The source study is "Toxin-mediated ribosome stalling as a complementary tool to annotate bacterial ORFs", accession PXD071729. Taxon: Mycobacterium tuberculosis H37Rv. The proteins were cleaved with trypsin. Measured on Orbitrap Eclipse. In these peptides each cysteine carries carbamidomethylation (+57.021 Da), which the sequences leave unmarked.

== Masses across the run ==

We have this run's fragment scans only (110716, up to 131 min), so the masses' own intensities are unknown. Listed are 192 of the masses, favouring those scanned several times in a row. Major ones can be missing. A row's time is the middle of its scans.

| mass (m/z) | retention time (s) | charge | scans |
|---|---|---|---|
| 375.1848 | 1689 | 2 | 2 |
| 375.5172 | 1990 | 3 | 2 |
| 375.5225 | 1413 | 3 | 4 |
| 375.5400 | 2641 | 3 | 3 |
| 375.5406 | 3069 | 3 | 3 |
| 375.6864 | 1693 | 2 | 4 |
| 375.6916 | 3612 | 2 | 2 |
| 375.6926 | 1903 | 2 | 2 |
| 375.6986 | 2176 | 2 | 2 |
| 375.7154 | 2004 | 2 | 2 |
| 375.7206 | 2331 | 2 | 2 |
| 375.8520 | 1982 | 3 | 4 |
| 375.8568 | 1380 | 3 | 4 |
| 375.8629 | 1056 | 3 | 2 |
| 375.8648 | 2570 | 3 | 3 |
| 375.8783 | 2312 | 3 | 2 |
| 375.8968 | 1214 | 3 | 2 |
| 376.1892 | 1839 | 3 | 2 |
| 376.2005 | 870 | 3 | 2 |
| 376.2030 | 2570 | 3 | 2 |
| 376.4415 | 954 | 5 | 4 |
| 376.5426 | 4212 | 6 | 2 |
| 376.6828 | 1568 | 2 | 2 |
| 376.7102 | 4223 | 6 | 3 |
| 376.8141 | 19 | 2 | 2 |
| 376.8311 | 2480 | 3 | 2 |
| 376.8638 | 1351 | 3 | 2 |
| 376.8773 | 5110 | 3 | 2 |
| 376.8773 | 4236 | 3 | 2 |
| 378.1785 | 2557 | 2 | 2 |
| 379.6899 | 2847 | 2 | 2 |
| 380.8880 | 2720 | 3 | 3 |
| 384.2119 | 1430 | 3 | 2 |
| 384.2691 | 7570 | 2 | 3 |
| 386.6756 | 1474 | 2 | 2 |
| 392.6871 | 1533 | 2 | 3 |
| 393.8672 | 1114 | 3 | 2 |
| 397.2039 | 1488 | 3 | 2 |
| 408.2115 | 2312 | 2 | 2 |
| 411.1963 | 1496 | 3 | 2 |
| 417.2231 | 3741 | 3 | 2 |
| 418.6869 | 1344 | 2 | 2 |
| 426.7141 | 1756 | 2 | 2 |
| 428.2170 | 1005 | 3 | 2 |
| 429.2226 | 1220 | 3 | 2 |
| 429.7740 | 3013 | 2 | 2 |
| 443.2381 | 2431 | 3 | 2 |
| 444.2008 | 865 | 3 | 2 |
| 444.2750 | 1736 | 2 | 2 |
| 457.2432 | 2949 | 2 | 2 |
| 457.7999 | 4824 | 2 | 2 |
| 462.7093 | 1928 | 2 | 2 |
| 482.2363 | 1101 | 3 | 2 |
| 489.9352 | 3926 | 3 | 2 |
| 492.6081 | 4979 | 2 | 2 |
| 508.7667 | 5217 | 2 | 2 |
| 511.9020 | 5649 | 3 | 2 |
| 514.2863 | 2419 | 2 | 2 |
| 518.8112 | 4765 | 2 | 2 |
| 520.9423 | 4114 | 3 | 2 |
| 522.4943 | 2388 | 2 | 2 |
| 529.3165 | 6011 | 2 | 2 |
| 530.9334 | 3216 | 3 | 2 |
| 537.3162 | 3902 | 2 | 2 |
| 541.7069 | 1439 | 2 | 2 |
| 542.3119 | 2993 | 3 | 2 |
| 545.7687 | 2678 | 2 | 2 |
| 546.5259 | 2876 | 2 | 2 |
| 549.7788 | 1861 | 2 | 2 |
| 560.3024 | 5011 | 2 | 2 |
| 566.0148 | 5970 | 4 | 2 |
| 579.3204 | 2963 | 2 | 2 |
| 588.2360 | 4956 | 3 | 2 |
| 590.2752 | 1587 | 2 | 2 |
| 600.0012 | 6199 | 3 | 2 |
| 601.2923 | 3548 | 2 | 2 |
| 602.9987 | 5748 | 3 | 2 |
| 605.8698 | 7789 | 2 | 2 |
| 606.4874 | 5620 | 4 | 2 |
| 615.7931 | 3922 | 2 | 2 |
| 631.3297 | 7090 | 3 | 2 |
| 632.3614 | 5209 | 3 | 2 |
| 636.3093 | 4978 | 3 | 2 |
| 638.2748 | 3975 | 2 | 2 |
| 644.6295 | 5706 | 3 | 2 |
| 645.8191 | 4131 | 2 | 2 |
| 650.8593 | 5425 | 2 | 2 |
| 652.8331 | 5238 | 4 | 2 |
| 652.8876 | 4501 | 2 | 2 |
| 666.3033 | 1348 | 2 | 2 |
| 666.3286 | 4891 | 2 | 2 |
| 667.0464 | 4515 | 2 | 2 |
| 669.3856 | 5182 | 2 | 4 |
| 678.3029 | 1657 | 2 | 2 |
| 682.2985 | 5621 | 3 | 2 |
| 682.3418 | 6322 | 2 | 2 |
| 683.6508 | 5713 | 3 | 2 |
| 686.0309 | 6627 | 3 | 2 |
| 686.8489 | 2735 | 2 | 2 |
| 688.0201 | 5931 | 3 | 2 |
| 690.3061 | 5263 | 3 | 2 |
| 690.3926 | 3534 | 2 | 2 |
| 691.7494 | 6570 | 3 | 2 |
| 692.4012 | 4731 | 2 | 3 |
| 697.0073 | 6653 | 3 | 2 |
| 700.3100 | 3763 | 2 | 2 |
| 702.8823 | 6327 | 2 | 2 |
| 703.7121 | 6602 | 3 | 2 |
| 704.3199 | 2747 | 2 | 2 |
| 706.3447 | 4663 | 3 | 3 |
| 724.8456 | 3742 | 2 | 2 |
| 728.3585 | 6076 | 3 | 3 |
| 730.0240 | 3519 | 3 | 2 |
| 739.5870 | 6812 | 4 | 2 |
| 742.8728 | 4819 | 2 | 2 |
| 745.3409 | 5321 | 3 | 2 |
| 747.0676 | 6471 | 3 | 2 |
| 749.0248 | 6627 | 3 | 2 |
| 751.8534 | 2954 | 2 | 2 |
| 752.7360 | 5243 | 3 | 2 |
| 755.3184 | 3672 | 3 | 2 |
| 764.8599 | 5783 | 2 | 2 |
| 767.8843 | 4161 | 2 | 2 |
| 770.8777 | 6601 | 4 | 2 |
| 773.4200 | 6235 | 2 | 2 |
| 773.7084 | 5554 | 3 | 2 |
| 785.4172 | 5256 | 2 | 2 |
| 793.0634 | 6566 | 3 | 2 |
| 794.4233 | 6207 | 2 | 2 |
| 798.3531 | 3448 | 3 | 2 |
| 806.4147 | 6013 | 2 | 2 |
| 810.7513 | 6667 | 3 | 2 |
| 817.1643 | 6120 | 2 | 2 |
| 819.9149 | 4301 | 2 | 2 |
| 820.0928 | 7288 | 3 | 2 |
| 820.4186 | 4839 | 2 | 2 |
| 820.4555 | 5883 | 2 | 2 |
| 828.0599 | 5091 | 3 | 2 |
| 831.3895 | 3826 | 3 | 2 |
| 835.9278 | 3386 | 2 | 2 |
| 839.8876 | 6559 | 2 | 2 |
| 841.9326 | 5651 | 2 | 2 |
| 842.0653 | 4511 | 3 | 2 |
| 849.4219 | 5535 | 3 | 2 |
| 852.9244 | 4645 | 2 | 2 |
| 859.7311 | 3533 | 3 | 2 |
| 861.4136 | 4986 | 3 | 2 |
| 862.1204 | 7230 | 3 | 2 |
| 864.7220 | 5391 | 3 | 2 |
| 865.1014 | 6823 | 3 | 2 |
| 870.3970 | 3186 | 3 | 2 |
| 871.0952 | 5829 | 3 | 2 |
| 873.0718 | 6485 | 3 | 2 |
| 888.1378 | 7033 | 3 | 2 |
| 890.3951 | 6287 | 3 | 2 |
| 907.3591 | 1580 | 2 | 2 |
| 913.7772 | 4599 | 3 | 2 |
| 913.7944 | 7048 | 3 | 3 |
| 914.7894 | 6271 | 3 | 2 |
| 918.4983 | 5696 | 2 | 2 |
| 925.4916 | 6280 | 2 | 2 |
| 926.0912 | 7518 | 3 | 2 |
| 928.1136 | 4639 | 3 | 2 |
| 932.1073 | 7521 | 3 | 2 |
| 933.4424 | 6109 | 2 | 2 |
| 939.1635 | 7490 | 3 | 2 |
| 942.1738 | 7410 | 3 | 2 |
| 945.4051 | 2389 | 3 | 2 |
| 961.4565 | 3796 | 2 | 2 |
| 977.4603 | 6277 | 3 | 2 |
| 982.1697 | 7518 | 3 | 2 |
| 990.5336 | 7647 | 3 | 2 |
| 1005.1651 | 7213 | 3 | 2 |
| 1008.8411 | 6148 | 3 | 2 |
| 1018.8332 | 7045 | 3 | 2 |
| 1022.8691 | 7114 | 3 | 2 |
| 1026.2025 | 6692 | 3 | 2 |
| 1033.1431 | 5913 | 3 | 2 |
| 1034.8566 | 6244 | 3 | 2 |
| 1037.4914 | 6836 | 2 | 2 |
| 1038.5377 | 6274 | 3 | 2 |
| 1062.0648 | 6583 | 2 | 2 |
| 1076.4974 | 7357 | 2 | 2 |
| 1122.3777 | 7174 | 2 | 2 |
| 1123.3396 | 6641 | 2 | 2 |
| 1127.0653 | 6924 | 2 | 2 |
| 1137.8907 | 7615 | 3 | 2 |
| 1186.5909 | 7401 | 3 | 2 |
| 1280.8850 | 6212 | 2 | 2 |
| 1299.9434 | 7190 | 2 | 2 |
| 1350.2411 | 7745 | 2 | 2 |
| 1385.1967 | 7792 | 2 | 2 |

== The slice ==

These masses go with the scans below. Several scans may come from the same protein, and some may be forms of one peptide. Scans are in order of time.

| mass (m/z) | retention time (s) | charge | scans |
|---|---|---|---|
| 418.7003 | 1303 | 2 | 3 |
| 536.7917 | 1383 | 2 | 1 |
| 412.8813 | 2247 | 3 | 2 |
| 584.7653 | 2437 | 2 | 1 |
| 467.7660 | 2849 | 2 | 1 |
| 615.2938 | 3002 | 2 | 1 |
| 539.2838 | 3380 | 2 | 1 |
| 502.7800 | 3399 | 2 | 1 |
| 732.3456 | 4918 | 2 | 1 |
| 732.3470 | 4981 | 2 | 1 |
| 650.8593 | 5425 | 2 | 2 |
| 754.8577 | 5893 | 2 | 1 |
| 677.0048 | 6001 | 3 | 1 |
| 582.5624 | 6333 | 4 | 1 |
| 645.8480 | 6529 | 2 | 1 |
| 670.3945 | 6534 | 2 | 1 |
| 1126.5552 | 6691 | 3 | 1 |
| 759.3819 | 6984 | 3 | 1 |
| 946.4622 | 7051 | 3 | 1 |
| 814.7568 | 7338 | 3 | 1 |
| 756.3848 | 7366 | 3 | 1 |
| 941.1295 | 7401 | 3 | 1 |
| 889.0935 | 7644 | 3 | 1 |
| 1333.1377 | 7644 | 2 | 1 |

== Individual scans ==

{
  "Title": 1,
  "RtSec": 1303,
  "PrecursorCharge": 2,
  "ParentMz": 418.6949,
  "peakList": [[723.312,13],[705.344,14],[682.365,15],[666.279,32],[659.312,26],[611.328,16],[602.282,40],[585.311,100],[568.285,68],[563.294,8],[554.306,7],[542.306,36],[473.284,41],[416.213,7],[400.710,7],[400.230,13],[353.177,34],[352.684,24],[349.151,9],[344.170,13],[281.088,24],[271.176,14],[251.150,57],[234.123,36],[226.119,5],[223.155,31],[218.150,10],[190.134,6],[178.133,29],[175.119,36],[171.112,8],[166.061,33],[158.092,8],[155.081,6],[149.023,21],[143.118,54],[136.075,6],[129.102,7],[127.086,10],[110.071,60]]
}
First choice: GLGEM[Oxidation]DAK [0.90]
Assigned peaks:
mz,ion
129.102,y(1)-H2O
143.118,a(2)
171.112,b(2)
218.150,y(2)
416.213,y(4)-CH4SO
602.282,y(6)-CH4SO
666.279,y(6)

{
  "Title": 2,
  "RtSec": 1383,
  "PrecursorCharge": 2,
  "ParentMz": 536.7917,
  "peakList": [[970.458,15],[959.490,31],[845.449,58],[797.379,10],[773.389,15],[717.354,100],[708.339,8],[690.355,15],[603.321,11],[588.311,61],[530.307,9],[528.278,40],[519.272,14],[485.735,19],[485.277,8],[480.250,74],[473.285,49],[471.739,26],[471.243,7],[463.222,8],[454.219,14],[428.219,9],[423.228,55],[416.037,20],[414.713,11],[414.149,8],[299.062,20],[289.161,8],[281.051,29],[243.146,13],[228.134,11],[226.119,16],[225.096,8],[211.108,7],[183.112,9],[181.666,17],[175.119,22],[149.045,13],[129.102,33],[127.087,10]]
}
First choice: INKEDGIQR [0.99]
Assigned peaks:
mz,ion
175.119,y(1)
211.108,b(2)-NH3
228.134,b(2)
243.146,int NK
414.713,y(7)-NH3²⁺
423.228,y(7)²⁺
471.243,y(8)-H2O²⁺
471.739,y(8)-NH3²⁺
473.285,y(4)
480.250,y(8)²⁺
485.277,b(4)
528.278,precursor-NH3²⁺
588.311,y(5)
717.354,y(6)
845.449,y(7)
959.490,y(8)

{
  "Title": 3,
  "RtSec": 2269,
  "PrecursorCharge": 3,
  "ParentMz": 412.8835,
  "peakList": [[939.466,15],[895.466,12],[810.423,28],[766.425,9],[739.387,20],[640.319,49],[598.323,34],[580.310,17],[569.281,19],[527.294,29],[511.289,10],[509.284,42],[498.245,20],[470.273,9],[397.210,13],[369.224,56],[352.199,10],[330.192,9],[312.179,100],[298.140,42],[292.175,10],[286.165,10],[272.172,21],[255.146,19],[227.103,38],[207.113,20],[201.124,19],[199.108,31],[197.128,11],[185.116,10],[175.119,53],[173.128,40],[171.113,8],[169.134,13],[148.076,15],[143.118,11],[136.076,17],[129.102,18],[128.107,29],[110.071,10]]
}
First choice: VTPEAVAAADHR [0.99]
Assigned peaks:
mz,ion
110.071,immonium H
173.128,a(2)
175.119,y(1)
201.124,b(2)
298.140,int PEA
312.179,y(2)
397.210,int PEAV
498.245,y(4)
569.281,y(5)
640.319,y(6)
939.466,y(9)
Probable second peptide in the scan: KPVEGSLGTPPR (3+, m/z 413.23): y(2) 272.172, y(3) 369.224, y(4) 470.273, b(5) 511.289, y(5) 527.294, b(6) 598.323

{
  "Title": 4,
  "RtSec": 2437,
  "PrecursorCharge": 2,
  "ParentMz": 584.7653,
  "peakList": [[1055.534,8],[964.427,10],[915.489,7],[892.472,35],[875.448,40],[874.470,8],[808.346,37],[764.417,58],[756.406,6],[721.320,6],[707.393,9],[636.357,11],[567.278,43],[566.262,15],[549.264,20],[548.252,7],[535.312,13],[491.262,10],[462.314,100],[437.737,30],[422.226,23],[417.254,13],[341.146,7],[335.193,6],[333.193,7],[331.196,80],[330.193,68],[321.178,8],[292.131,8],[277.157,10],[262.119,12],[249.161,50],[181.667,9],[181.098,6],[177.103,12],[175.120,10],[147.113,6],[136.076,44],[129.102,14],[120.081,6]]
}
First choice: GFGVSDDGSTAR [0.90]
Assigned peaks:
mz,ion
120.081,immonium F
175.120,y(1)
177.103,a(2)
262.119,b(3)
491.262,y(5)
721.320,y(7)
808.346,y(8)
964.427,y(10)

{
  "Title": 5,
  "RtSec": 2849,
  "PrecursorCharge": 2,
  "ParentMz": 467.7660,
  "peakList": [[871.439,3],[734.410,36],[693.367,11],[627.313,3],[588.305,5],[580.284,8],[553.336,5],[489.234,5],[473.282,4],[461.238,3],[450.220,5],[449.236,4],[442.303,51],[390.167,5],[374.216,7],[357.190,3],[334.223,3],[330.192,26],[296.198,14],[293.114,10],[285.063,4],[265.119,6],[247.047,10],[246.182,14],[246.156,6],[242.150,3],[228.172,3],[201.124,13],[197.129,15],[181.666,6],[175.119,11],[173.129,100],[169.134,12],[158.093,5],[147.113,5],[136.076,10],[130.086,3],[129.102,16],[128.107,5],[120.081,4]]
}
First choice: TVYEPVVK [0.99]
Assigned peaks:
mz,ion
129.102,y(1)-H2O
130.086,y(1)-NH3
136.076,immonium Y
147.113,y(1)
169.134,int PV-CO
173.129,a(2)
197.129,int PV
201.124,b(2)
228.172,y(2)-H2O
246.182,y(2)
265.119,int YE-CO
293.114,int YE
296.198,int PVV
390.167,int YEP
442.303,y(4)
489.234,int VYEP
553.336,y(5)-H2O
734.410,y(6)

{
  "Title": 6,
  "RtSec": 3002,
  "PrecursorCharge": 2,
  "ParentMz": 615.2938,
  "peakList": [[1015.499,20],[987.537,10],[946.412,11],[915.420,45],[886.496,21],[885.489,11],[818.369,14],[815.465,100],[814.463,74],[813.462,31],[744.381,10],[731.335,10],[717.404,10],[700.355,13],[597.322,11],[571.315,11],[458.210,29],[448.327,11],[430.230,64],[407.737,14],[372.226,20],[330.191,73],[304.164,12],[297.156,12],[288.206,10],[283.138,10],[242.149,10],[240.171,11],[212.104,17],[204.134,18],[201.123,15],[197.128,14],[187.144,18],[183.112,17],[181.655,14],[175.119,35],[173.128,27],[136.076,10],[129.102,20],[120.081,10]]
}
First choice: VTNPSDWPEGK [0.99]
Assigned peaks:
mz,ion
129.102,y(1)-H2O
173.128,a(2)
183.112,b(2)-H2O
201.123,b(2)
204.134,y(2)
297.156,b(3)-H2O
430.230,y(4)
458.210,y(8)²⁺
731.335,y(6)
818.369,y(7)
915.420,y(8)

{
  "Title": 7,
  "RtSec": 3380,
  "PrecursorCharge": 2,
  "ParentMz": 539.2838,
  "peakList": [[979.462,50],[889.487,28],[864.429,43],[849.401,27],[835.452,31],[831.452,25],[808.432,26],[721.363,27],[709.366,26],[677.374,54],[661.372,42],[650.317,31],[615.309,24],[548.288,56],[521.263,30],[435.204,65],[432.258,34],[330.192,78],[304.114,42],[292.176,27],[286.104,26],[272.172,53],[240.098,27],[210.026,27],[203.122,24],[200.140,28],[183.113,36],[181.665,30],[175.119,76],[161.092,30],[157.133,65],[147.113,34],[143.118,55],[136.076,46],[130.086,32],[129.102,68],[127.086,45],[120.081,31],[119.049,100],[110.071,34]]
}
First choice: TSDLLICQK [0.99]
Assigned peaks:
mz,ion
129.102,y(1)-H2O
130.086,y(1)-NH3
147.113,y(1)
161.092,a(2)
286.104,b(3)-H2O
304.114,b(3)
435.204,y(3)
548.288,y(4)
661.372,y(5)
889.487,y(7)

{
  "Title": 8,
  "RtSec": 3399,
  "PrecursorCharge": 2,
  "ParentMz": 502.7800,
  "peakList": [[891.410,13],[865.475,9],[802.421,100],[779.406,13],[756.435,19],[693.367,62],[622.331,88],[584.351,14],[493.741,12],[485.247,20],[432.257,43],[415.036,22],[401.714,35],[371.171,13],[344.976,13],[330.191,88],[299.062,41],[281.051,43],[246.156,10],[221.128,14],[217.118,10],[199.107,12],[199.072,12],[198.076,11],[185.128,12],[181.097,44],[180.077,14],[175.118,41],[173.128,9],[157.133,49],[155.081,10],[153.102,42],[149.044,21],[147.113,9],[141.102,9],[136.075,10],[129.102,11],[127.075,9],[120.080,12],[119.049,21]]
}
First choice: TFTAPAQIR [0.90]
Assigned peaks:
mz,ion
120.080,immonium F
175.118,y(1)
221.128,a(2)
584.351,y(5)
756.435,y(7)

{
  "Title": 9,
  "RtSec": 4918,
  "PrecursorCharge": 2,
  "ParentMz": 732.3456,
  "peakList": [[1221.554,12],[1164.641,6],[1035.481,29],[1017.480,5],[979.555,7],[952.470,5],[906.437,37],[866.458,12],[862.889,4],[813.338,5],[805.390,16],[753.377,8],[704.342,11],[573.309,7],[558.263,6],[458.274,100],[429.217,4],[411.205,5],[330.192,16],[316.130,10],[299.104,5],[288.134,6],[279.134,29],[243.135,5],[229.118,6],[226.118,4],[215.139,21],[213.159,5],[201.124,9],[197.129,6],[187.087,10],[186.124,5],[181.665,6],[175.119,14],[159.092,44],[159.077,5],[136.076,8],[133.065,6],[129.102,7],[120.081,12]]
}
First choice: ELWETTMDPSVR [0.99]
Assigned peaks:
mz,ion
159.092,immonium W
175.119,y(1)
215.139,a(2)
243.135,b(2)
288.134,int WE-CO
316.130,int WE
411.205,b(3)-H2O
429.217,b(3)
458.274,y(4)
558.263,b(4)
704.342,y(6)
805.390,y(7)
906.437,y(8)
1017.480,y(9)-H2O
1035.481,y(9)
1221.554,y(10)

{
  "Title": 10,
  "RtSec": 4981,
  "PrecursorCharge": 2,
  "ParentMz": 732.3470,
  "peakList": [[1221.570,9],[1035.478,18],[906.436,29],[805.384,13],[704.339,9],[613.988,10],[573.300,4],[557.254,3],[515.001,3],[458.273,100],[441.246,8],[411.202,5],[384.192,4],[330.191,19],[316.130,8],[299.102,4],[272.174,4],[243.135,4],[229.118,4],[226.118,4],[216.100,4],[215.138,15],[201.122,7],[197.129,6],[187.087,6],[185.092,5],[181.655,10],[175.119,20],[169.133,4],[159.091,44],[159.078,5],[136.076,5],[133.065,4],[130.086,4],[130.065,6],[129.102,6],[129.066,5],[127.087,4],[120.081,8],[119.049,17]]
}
Same precursor as scan 9. Shared peaks include that scan's b(2), y(1), y(4), y(6), y(7), y(8) and y(9).
First choice: ELWETTMDPSVR [0.99]
Assigned peaks:
mz,ion
159.091,immonium W
175.119,y(1)
185.092,int PS
215.138,a(2)
243.135,b(2)
316.130,int WE
411.202,b(3)-H2O
441.246,y(4)-NH3
458.273,y(4)
573.300,y(5)
704.339,y(6)
805.384,y(7)
906.436,y(8)
1035.478,y(9)

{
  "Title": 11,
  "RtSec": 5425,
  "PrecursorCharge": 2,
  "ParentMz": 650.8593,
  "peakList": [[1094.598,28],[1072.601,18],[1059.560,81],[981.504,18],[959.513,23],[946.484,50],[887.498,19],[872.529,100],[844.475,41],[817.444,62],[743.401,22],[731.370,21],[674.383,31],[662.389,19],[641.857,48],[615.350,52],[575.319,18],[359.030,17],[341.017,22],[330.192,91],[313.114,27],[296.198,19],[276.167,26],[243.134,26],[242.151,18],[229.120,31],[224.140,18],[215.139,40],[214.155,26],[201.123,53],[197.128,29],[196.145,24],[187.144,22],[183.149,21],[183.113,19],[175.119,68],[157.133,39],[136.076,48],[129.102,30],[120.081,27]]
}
First choice: VELDGIVLADTR [0.99]
Assigned peaks:
mz,ion
175.119,y(1)
201.123,a(2)
229.120,b(2)
276.167,y(2)
575.319,y(5)
641.857,precursor-H2O²⁺
674.383,y(6)
844.475,y(8)
959.513,y(9)
1072.601,y(10)

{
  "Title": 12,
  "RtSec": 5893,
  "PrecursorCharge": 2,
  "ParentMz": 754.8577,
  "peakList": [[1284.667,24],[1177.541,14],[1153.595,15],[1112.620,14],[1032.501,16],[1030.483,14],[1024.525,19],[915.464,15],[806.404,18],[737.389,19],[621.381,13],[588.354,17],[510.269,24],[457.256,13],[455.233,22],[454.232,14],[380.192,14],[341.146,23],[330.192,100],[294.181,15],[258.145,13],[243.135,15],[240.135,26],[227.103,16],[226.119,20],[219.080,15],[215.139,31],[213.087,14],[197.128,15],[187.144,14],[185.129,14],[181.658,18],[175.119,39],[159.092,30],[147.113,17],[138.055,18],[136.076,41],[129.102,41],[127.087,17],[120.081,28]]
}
First choice: AM[Oxidation]IFDSVYDIYR [0.90]
Assigned peaks:
mz,ion
120.081,immonium F
136.076,immonium Y
175.119,y(1)
219.080,b(2)
915.464,y(7)
1030.483,y(8)
1177.541,y(9)

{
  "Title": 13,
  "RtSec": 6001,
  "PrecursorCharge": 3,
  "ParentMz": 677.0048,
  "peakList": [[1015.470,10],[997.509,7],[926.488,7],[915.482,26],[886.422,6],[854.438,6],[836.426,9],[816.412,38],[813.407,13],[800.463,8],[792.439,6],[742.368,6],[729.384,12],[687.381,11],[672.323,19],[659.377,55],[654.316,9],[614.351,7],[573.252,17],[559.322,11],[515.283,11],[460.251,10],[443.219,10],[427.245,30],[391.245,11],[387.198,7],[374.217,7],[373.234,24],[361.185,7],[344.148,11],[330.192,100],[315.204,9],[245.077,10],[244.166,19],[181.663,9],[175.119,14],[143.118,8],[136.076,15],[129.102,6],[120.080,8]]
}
First choice: VTQDEVVDEVVSDVAEAPK [0.99]
Assigned peaks:
mz,ion
129.102,y(1)-H2O
244.166,y(2)
315.204,y(3)
344.148,int DEV
443.219,int DEVV
515.283,y(5)
573.252,b(5)
614.351,y(6)
654.316,b(6)-H2O
672.323,b(6)
729.384,y(7)
816.412,y(8)
886.422,b(8)
915.482,y(9)
997.509,y(10)-NH3
1015.470,b(9)
Probable second peptide in the scan: GLAPGGHAAVGAAQGGYGAM[Oxidation]ALAAFHPDR (4+, m/z 677.58): y(1) 175.119, y(3) 387.198, y(6) 742.368, y(7) 813.407, y(8) 926.488

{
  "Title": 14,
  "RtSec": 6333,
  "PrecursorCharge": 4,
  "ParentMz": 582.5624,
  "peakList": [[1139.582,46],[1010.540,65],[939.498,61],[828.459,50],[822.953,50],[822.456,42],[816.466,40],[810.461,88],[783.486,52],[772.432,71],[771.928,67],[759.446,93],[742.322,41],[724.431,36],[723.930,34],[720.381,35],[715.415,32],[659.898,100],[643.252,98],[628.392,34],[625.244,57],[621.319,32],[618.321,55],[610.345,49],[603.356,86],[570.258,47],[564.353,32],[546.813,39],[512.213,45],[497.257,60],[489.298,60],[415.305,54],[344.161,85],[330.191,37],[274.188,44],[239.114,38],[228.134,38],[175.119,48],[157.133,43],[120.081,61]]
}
First choice: DKDPNLTGDDIREGLAAVISVK selected as M+1 [0.60]
Assigned peaks:
mz,ion
570.258,b(5)
628.392,y(12)²⁺
771.928,y(15)²⁺
772.432,y(15)²⁺ iso1
783.486,y(8)-NH3
822.456,y(16)²⁺
822.953,y(16)²⁺ iso1

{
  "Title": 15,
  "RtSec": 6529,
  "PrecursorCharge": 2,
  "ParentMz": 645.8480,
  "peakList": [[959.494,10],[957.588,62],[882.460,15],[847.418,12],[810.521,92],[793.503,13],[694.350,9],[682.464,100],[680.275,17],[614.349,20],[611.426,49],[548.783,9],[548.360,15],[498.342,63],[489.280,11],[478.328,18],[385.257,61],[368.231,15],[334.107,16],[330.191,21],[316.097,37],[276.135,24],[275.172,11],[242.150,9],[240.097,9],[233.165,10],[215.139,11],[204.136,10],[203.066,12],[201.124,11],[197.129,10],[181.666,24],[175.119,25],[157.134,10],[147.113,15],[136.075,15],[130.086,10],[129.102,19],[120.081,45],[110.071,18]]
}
First choice: DSMFQAILPLR [0.99]
Assigned peaks:
mz,ion
120.081,immonium F
175.119,y(1)
203.066,b(2)
276.135,int FQ
316.097,b(3)-H2O
334.107,b(3)
368.231,y(3)-NH3
385.257,y(3)
498.342,y(4)
611.426,y(5)
680.275,b(6)
682.464,y(6)
793.503,y(7)-NH3
810.521,y(7)
957.588,y(8)

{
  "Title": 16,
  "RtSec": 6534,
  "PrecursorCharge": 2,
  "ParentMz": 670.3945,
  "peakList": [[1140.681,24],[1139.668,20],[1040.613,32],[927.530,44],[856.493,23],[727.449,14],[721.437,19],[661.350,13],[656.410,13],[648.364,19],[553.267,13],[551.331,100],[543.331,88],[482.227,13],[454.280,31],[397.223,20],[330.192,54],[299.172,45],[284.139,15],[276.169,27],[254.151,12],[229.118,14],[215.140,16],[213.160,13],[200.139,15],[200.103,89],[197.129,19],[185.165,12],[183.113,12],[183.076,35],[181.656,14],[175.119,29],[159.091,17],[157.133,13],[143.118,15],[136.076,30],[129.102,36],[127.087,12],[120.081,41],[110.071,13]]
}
First choice: no reliable match
Several fragments fit a peptide of similar m/z: AQVLAEALPWLK (2+, m/z 669.89): b(2) 200.103, b(3) 299.172, y(4) 543.331, y(5) 656.410, y(6) 727.449, y(7) 856.493, y(8) 927.530, y(9) 1040.613

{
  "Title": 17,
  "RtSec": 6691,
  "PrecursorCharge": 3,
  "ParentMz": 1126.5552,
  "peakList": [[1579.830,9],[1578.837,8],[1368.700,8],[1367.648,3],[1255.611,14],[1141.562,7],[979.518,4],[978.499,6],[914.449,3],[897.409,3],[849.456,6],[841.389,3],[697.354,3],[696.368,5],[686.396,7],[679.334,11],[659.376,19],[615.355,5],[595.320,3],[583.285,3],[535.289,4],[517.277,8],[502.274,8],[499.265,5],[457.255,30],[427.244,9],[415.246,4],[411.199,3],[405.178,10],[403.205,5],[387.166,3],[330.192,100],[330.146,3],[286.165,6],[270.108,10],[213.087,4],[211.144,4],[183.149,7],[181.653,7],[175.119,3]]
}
First choice: TPANQAISMIDGPAPDGYPIINYEYAIVNNR [0.99]
Assigned peaks:
mz,ion
175.119,y(1)
270.108,int DGP
403.205,y(3)
411.199,int PANQ
502.274,y(4)
583.285,b(6)
595.320,int PANQAI
615.355,y(5)
679.334,b(7)-NH3
686.396,y(6)
696.368,b(7)
849.456,y(7)
897.409,b(9)-NH3
914.449,b(9)
978.499,y(8)
1141.562,y(9)
1255.611,y(10)
1367.648,b(14)
1368.700,y(11)
1578.837,y(13)
1579.830,y(13) iso1

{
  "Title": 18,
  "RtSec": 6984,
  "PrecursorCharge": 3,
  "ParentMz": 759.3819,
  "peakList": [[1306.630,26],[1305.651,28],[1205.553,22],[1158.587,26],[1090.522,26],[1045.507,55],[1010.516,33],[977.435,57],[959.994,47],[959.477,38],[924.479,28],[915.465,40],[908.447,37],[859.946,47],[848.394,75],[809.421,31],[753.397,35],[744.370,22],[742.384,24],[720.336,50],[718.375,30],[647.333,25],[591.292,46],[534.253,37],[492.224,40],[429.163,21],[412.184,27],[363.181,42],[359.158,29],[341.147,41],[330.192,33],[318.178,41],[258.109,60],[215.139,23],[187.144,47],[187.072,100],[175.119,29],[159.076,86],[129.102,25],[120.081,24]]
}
First choice: DAATAQTLQAFLHW[Trp->Kynurenin]AITDGNK [0.90]
Assigned peaks:
mz,ion
120.081,immonium F
129.102,y(1)-H2O
159.076,a(2)
187.072,b(2)
187.144,int TL-CO
215.139,int TL
258.109,b(3)
318.178,y(3)
341.147,b(4)-H2O
359.158,b(4)
412.184,b(5)-H2O
534.253,y(5)
647.333,y(6)
718.375,y(7)
744.370,y(13)-NH3²⁺
809.421,y(14)²⁺
859.946,y(15)²⁺
908.447,y(8)
915.465,y(16)-NH3²⁺
1045.507,y(9)
1158.587,y(10)
1305.651,y(11)

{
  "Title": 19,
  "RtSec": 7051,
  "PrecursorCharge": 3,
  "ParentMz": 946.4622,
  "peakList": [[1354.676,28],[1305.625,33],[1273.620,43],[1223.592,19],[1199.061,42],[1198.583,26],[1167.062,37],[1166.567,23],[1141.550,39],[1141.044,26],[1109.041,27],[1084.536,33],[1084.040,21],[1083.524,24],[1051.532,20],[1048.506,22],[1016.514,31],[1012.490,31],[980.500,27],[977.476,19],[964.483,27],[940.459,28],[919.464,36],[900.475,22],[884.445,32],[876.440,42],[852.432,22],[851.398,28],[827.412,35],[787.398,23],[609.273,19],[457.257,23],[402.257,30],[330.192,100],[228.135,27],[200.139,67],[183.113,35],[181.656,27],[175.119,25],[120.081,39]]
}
First choice: QVTLDDAAAADELFSILM[Oxidation]GEDVDARR [0.60]
Assigned peaks:
mz,ion
120.081,immonium F
175.119,y(1)
200.139,a(2)
228.135,b(2)
402.257,y(3)
940.459,precursor-H2O³⁺
1012.490,y(18)²⁺
1051.532,y(20)-CH4SO²⁺
1083.524,y(20)²⁺
1109.041,y(21)-CH4SO²⁺
1141.044,y(21)²⁺
1141.550,y(21)²⁺ iso1
1273.620,y(11)-NH3
1305.625,y(24)²⁺

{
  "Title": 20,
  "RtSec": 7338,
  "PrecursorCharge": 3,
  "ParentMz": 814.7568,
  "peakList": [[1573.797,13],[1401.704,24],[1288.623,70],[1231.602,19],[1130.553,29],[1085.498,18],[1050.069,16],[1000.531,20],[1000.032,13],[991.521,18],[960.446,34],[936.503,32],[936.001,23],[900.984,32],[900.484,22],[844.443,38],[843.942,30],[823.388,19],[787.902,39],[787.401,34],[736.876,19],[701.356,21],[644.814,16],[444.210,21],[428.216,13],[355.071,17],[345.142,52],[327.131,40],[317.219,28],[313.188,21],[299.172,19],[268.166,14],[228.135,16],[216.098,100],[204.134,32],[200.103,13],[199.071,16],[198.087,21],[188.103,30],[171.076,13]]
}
First choice: NTEVQAIITALGTGIHDEFDIGK [0.99]
Assigned peaks:
mz,ion
188.103,a(2)
198.087,b(2)-H2O
199.071,b(2)-NH3
200.103,int QA
204.134,y(2)
216.098,b(2)
228.135,int VQ
299.172,int VQA
313.188,int QAI
317.219,y(3)
327.131,b(3)-H2O
345.142,b(3)
428.216,int EVQA
444.210,b(4)
644.814,y(12)²⁺
701.356,y(13)²⁺
736.876,y(14)²⁺
787.401,y(15)²⁺
787.902,y(15)²⁺ iso1
823.388,y(7)
843.942,y(16)²⁺
844.443,y(16)²⁺ iso1
900.484,y(17)²⁺
900.984,y(17)²⁺ iso1
936.001,y(18)²⁺
936.503,y(18)²⁺ iso1
960.446,y(8)
991.521,y(19)-NH3²⁺
1000.032,y(19)²⁺
1000.531,y(19)²⁺ iso1
1130.553,y(10)
1231.602,y(11)
1288.623,y(12)
1401.704,y(13)
1573.797,y(15)

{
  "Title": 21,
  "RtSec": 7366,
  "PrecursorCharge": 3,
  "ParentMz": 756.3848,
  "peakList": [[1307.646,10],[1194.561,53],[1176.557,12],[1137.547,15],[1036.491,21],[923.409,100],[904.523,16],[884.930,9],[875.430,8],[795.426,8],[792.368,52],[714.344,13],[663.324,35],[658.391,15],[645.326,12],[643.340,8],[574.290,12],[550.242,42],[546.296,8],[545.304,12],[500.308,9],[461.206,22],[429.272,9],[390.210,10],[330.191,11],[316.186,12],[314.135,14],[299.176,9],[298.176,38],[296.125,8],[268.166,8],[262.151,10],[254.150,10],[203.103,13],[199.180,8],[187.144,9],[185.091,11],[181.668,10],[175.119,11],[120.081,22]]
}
First choice: TTIIAPSEFIGTIMELCQSR [0.99]
Assigned peaks:
mz,ion
120.081,immonium F
175.119,y(1)
185.091,b(2)-H2O
203.103,b(2)
262.151,y(2)
296.125,int PSE-H2O
298.176,b(3)-H2O
314.135,int PSE
316.186,b(3)
390.210,y(3)
429.272,b(4)
461.206,int PSEF
500.308,b(5)
550.242,y(4)
574.290,int PSEFI
663.324,y(5)
792.368,y(6)
795.426,b(8)-H2O
923.409,y(7)
1036.491,y(8)
1137.547,y(9)
1176.557,y(10)-H2O
1194.561,y(10)
1307.646,y(11)

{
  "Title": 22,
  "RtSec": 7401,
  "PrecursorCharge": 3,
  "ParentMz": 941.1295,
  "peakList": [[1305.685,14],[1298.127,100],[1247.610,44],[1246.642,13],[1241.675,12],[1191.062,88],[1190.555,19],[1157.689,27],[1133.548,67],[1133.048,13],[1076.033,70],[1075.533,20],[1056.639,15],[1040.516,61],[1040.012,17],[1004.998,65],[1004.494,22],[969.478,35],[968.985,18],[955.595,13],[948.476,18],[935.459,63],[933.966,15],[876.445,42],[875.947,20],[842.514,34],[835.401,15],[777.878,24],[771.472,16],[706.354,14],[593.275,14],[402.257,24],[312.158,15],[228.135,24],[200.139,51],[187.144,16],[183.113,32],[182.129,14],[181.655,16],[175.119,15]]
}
First choice: QVTLDDAAAADELFSILMGEDVDARR [0.90]
Assigned peaks:
mz,ion
175.119,y(1)
200.139,a(2)
228.135,b(2)
312.158,b(3)-NH3
402.257,y(3)
875.947,y(15)²⁺
876.445,y(15)²⁺ iso1
935.459,precursor-NH3³⁺
968.985,y(17)²⁺
969.478,y(17)²⁺ iso1
1004.494,y(18)²⁺
1040.012,y(19)²⁺
1075.533,y(20)²⁺
1133.048,y(21)²⁺
1190.555,y(22)²⁺

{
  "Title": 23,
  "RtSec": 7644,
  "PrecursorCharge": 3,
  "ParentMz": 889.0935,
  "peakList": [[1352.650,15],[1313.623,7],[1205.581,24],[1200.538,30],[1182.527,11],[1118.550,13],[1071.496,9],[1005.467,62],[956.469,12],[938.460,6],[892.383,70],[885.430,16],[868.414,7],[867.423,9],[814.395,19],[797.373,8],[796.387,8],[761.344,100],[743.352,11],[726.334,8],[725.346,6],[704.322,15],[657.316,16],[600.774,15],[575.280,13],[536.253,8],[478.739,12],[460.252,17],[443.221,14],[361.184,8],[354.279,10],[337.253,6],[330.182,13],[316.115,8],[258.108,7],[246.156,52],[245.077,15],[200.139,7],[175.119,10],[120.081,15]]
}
First choice: QVTLDDAAAADELFSILMGEDVDAR [0.99]
Assigned peaks:
mz,ion
120.081,immonium F
175.119,y(1)
200.139,a(2)
245.077,int DE
246.156,y(2)
258.108,int DAA
316.115,int ADE
361.184,y(3)
443.221,y(4)-NH3
460.252,y(4)
575.280,y(5)
704.322,y(6)
725.346,b(7)-H2O
726.334,b(7)-NH3
743.352,b(7)
761.344,y(7)
796.387,b(8)-H2O
797.373,b(8)-NH3
814.395,b(8)
867.423,b(9)-H2O
885.430,b(9)
892.383,y(8)
938.460,b(10)-H2O
956.469,b(10)
1005.467,y(9)
1071.496,b(11)
1118.550,y(10)
1182.527,b(12)-H2O
1200.538,b(12)
1205.581,y(11)
1313.623,b(13)
1352.650,y(12)

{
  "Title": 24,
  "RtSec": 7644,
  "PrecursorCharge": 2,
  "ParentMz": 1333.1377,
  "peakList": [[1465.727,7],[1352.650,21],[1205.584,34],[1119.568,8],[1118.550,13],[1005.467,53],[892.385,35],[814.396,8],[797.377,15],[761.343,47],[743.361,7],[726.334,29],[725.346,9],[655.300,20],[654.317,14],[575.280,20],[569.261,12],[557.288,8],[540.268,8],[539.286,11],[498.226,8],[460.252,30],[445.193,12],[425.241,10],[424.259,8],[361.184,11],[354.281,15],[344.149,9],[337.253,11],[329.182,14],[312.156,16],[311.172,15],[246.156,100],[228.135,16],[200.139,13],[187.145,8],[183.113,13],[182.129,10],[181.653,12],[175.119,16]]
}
The same neutral mass as scan 23, in a different charge state and at about the same time. The peaks in common include scan 23's y(4), y(5), y(7), y(8), y(9), y(10), y(11) and y(12).
First choice: QVTLDDAAAADELFSILMGEDVDAR [0.99]
Assigned peaks:
mz,ion
175.119,y(1)
200.139,a(2)
228.135,b(2)
246.156,y(2)
311.172,b(3)-H2O
312.156,b(3)-NH3
329.182,b(3)
361.184,y(3)
424.259,b(4)-H2O
425.241,b(4)-NH3
445.193,int TLDD
460.252,y(4)
539.286,b(5)-H2O
540.268,b(5)-NH3
575.280,y(5)
654.317,b(6)-H2O
655.300,b(6)-NH3
725.346,b(7)-H2O
726.334,b(7)-NH3
743.361,b(7)
761.343,y(7)
814.396,b(8)
892.385,y(8)
1005.467,y(9)
1118.550,y(10)
1205.584,y(11)
1352.650,y(12)
1465.727,y(13)

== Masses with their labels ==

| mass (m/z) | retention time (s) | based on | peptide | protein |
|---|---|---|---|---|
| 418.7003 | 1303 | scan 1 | GLGEM[Oxidation]DAK | gyrB |
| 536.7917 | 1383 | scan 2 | INKEDGIQR | gyrB |
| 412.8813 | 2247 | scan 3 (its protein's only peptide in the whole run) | VTPEAVAAADHR | Carboxyltransferase domain-containing protein (P95221) (rests on one peptide) |
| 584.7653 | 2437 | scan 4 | GFGVSDDGSTAR | fbiB |
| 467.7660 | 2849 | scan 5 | TVYEPVVK | lepA |
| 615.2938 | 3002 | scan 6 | VTNPSDWPEGK | lepA |
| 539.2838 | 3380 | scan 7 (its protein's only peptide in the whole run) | TSDLLICQK | csm5 (rests on one peptide) |
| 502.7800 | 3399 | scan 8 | TFTAPAQIR | lepA |
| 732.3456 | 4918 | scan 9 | ELWETTMDPSVR | gyrB |
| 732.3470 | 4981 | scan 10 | ELWETTMDPSVR | gyrB |
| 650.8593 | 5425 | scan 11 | VELDGIVLADTR | Conserved protein (O53404) |
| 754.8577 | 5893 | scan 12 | AM[Oxidation]IFDSVYDIYR | lepA |
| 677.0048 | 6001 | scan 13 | VTQDEVVDEVVSDVAEAPK | gyrB |
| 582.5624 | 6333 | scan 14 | DKDPNLTGDDIREGLAAVISVK selected as M+1 (uncertain) | gyrB, if the peptide is right |
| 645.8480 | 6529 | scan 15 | DSMFQAILPLR | gyrB |
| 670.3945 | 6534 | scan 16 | not assigned | - |
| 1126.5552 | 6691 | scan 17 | TPANQAISMIDGPAPDGYPIINYEYAIVNNR | pstS1 |
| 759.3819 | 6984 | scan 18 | DAATAQTLQAFLHW[Trp->Kynurenin]AITDGNK | pstS1 |
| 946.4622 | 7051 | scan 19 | QVTLDDAAAADELFSILM[Oxidation]GEDVDARR (uncertain) | gyrB, if the peptide is right |
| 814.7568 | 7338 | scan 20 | NTEVQAIITALGTGIHDEFDIGK | gyrB |
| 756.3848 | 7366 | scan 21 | TTIIAPSEFIGTIMELCQSR | lepA |
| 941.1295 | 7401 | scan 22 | QVTLDDAAAADELFSILMGEDVDARR | gyrB |
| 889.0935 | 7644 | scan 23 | QVTLDDAAAADELFSILMGEDVDAR | gyrB |
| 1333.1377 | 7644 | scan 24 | QVTLDDAAAADELFSILMGEDVDAR | gyrB |

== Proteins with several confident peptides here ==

- Scans 1, 2, 9, 10, 13, 15, 20, 22, 23 and 24: 8 peptides of DNA gyrase subunit B (gyrB, P9WG45). These scans cover residues 213-231, 472-482, 499-521, 601-609, 612-631 and 635-660 of its 675 residues. Scans 14 and 19 may belong here too.
- Scans 5, 6, 8, 12 and 21: 5 peptides of Elongation factor 4 (lepA, P9WK97). These scans cover residues 45-53, 240-251, 434-444 and 447-474 of its 653 residues.
- Scans 17 and 18: 2 peptides of Phosphate-binding protein PstS 1 (pstS1, P9WGU1). These scans cover residues 292-322 and 325-345 of its 374 residues.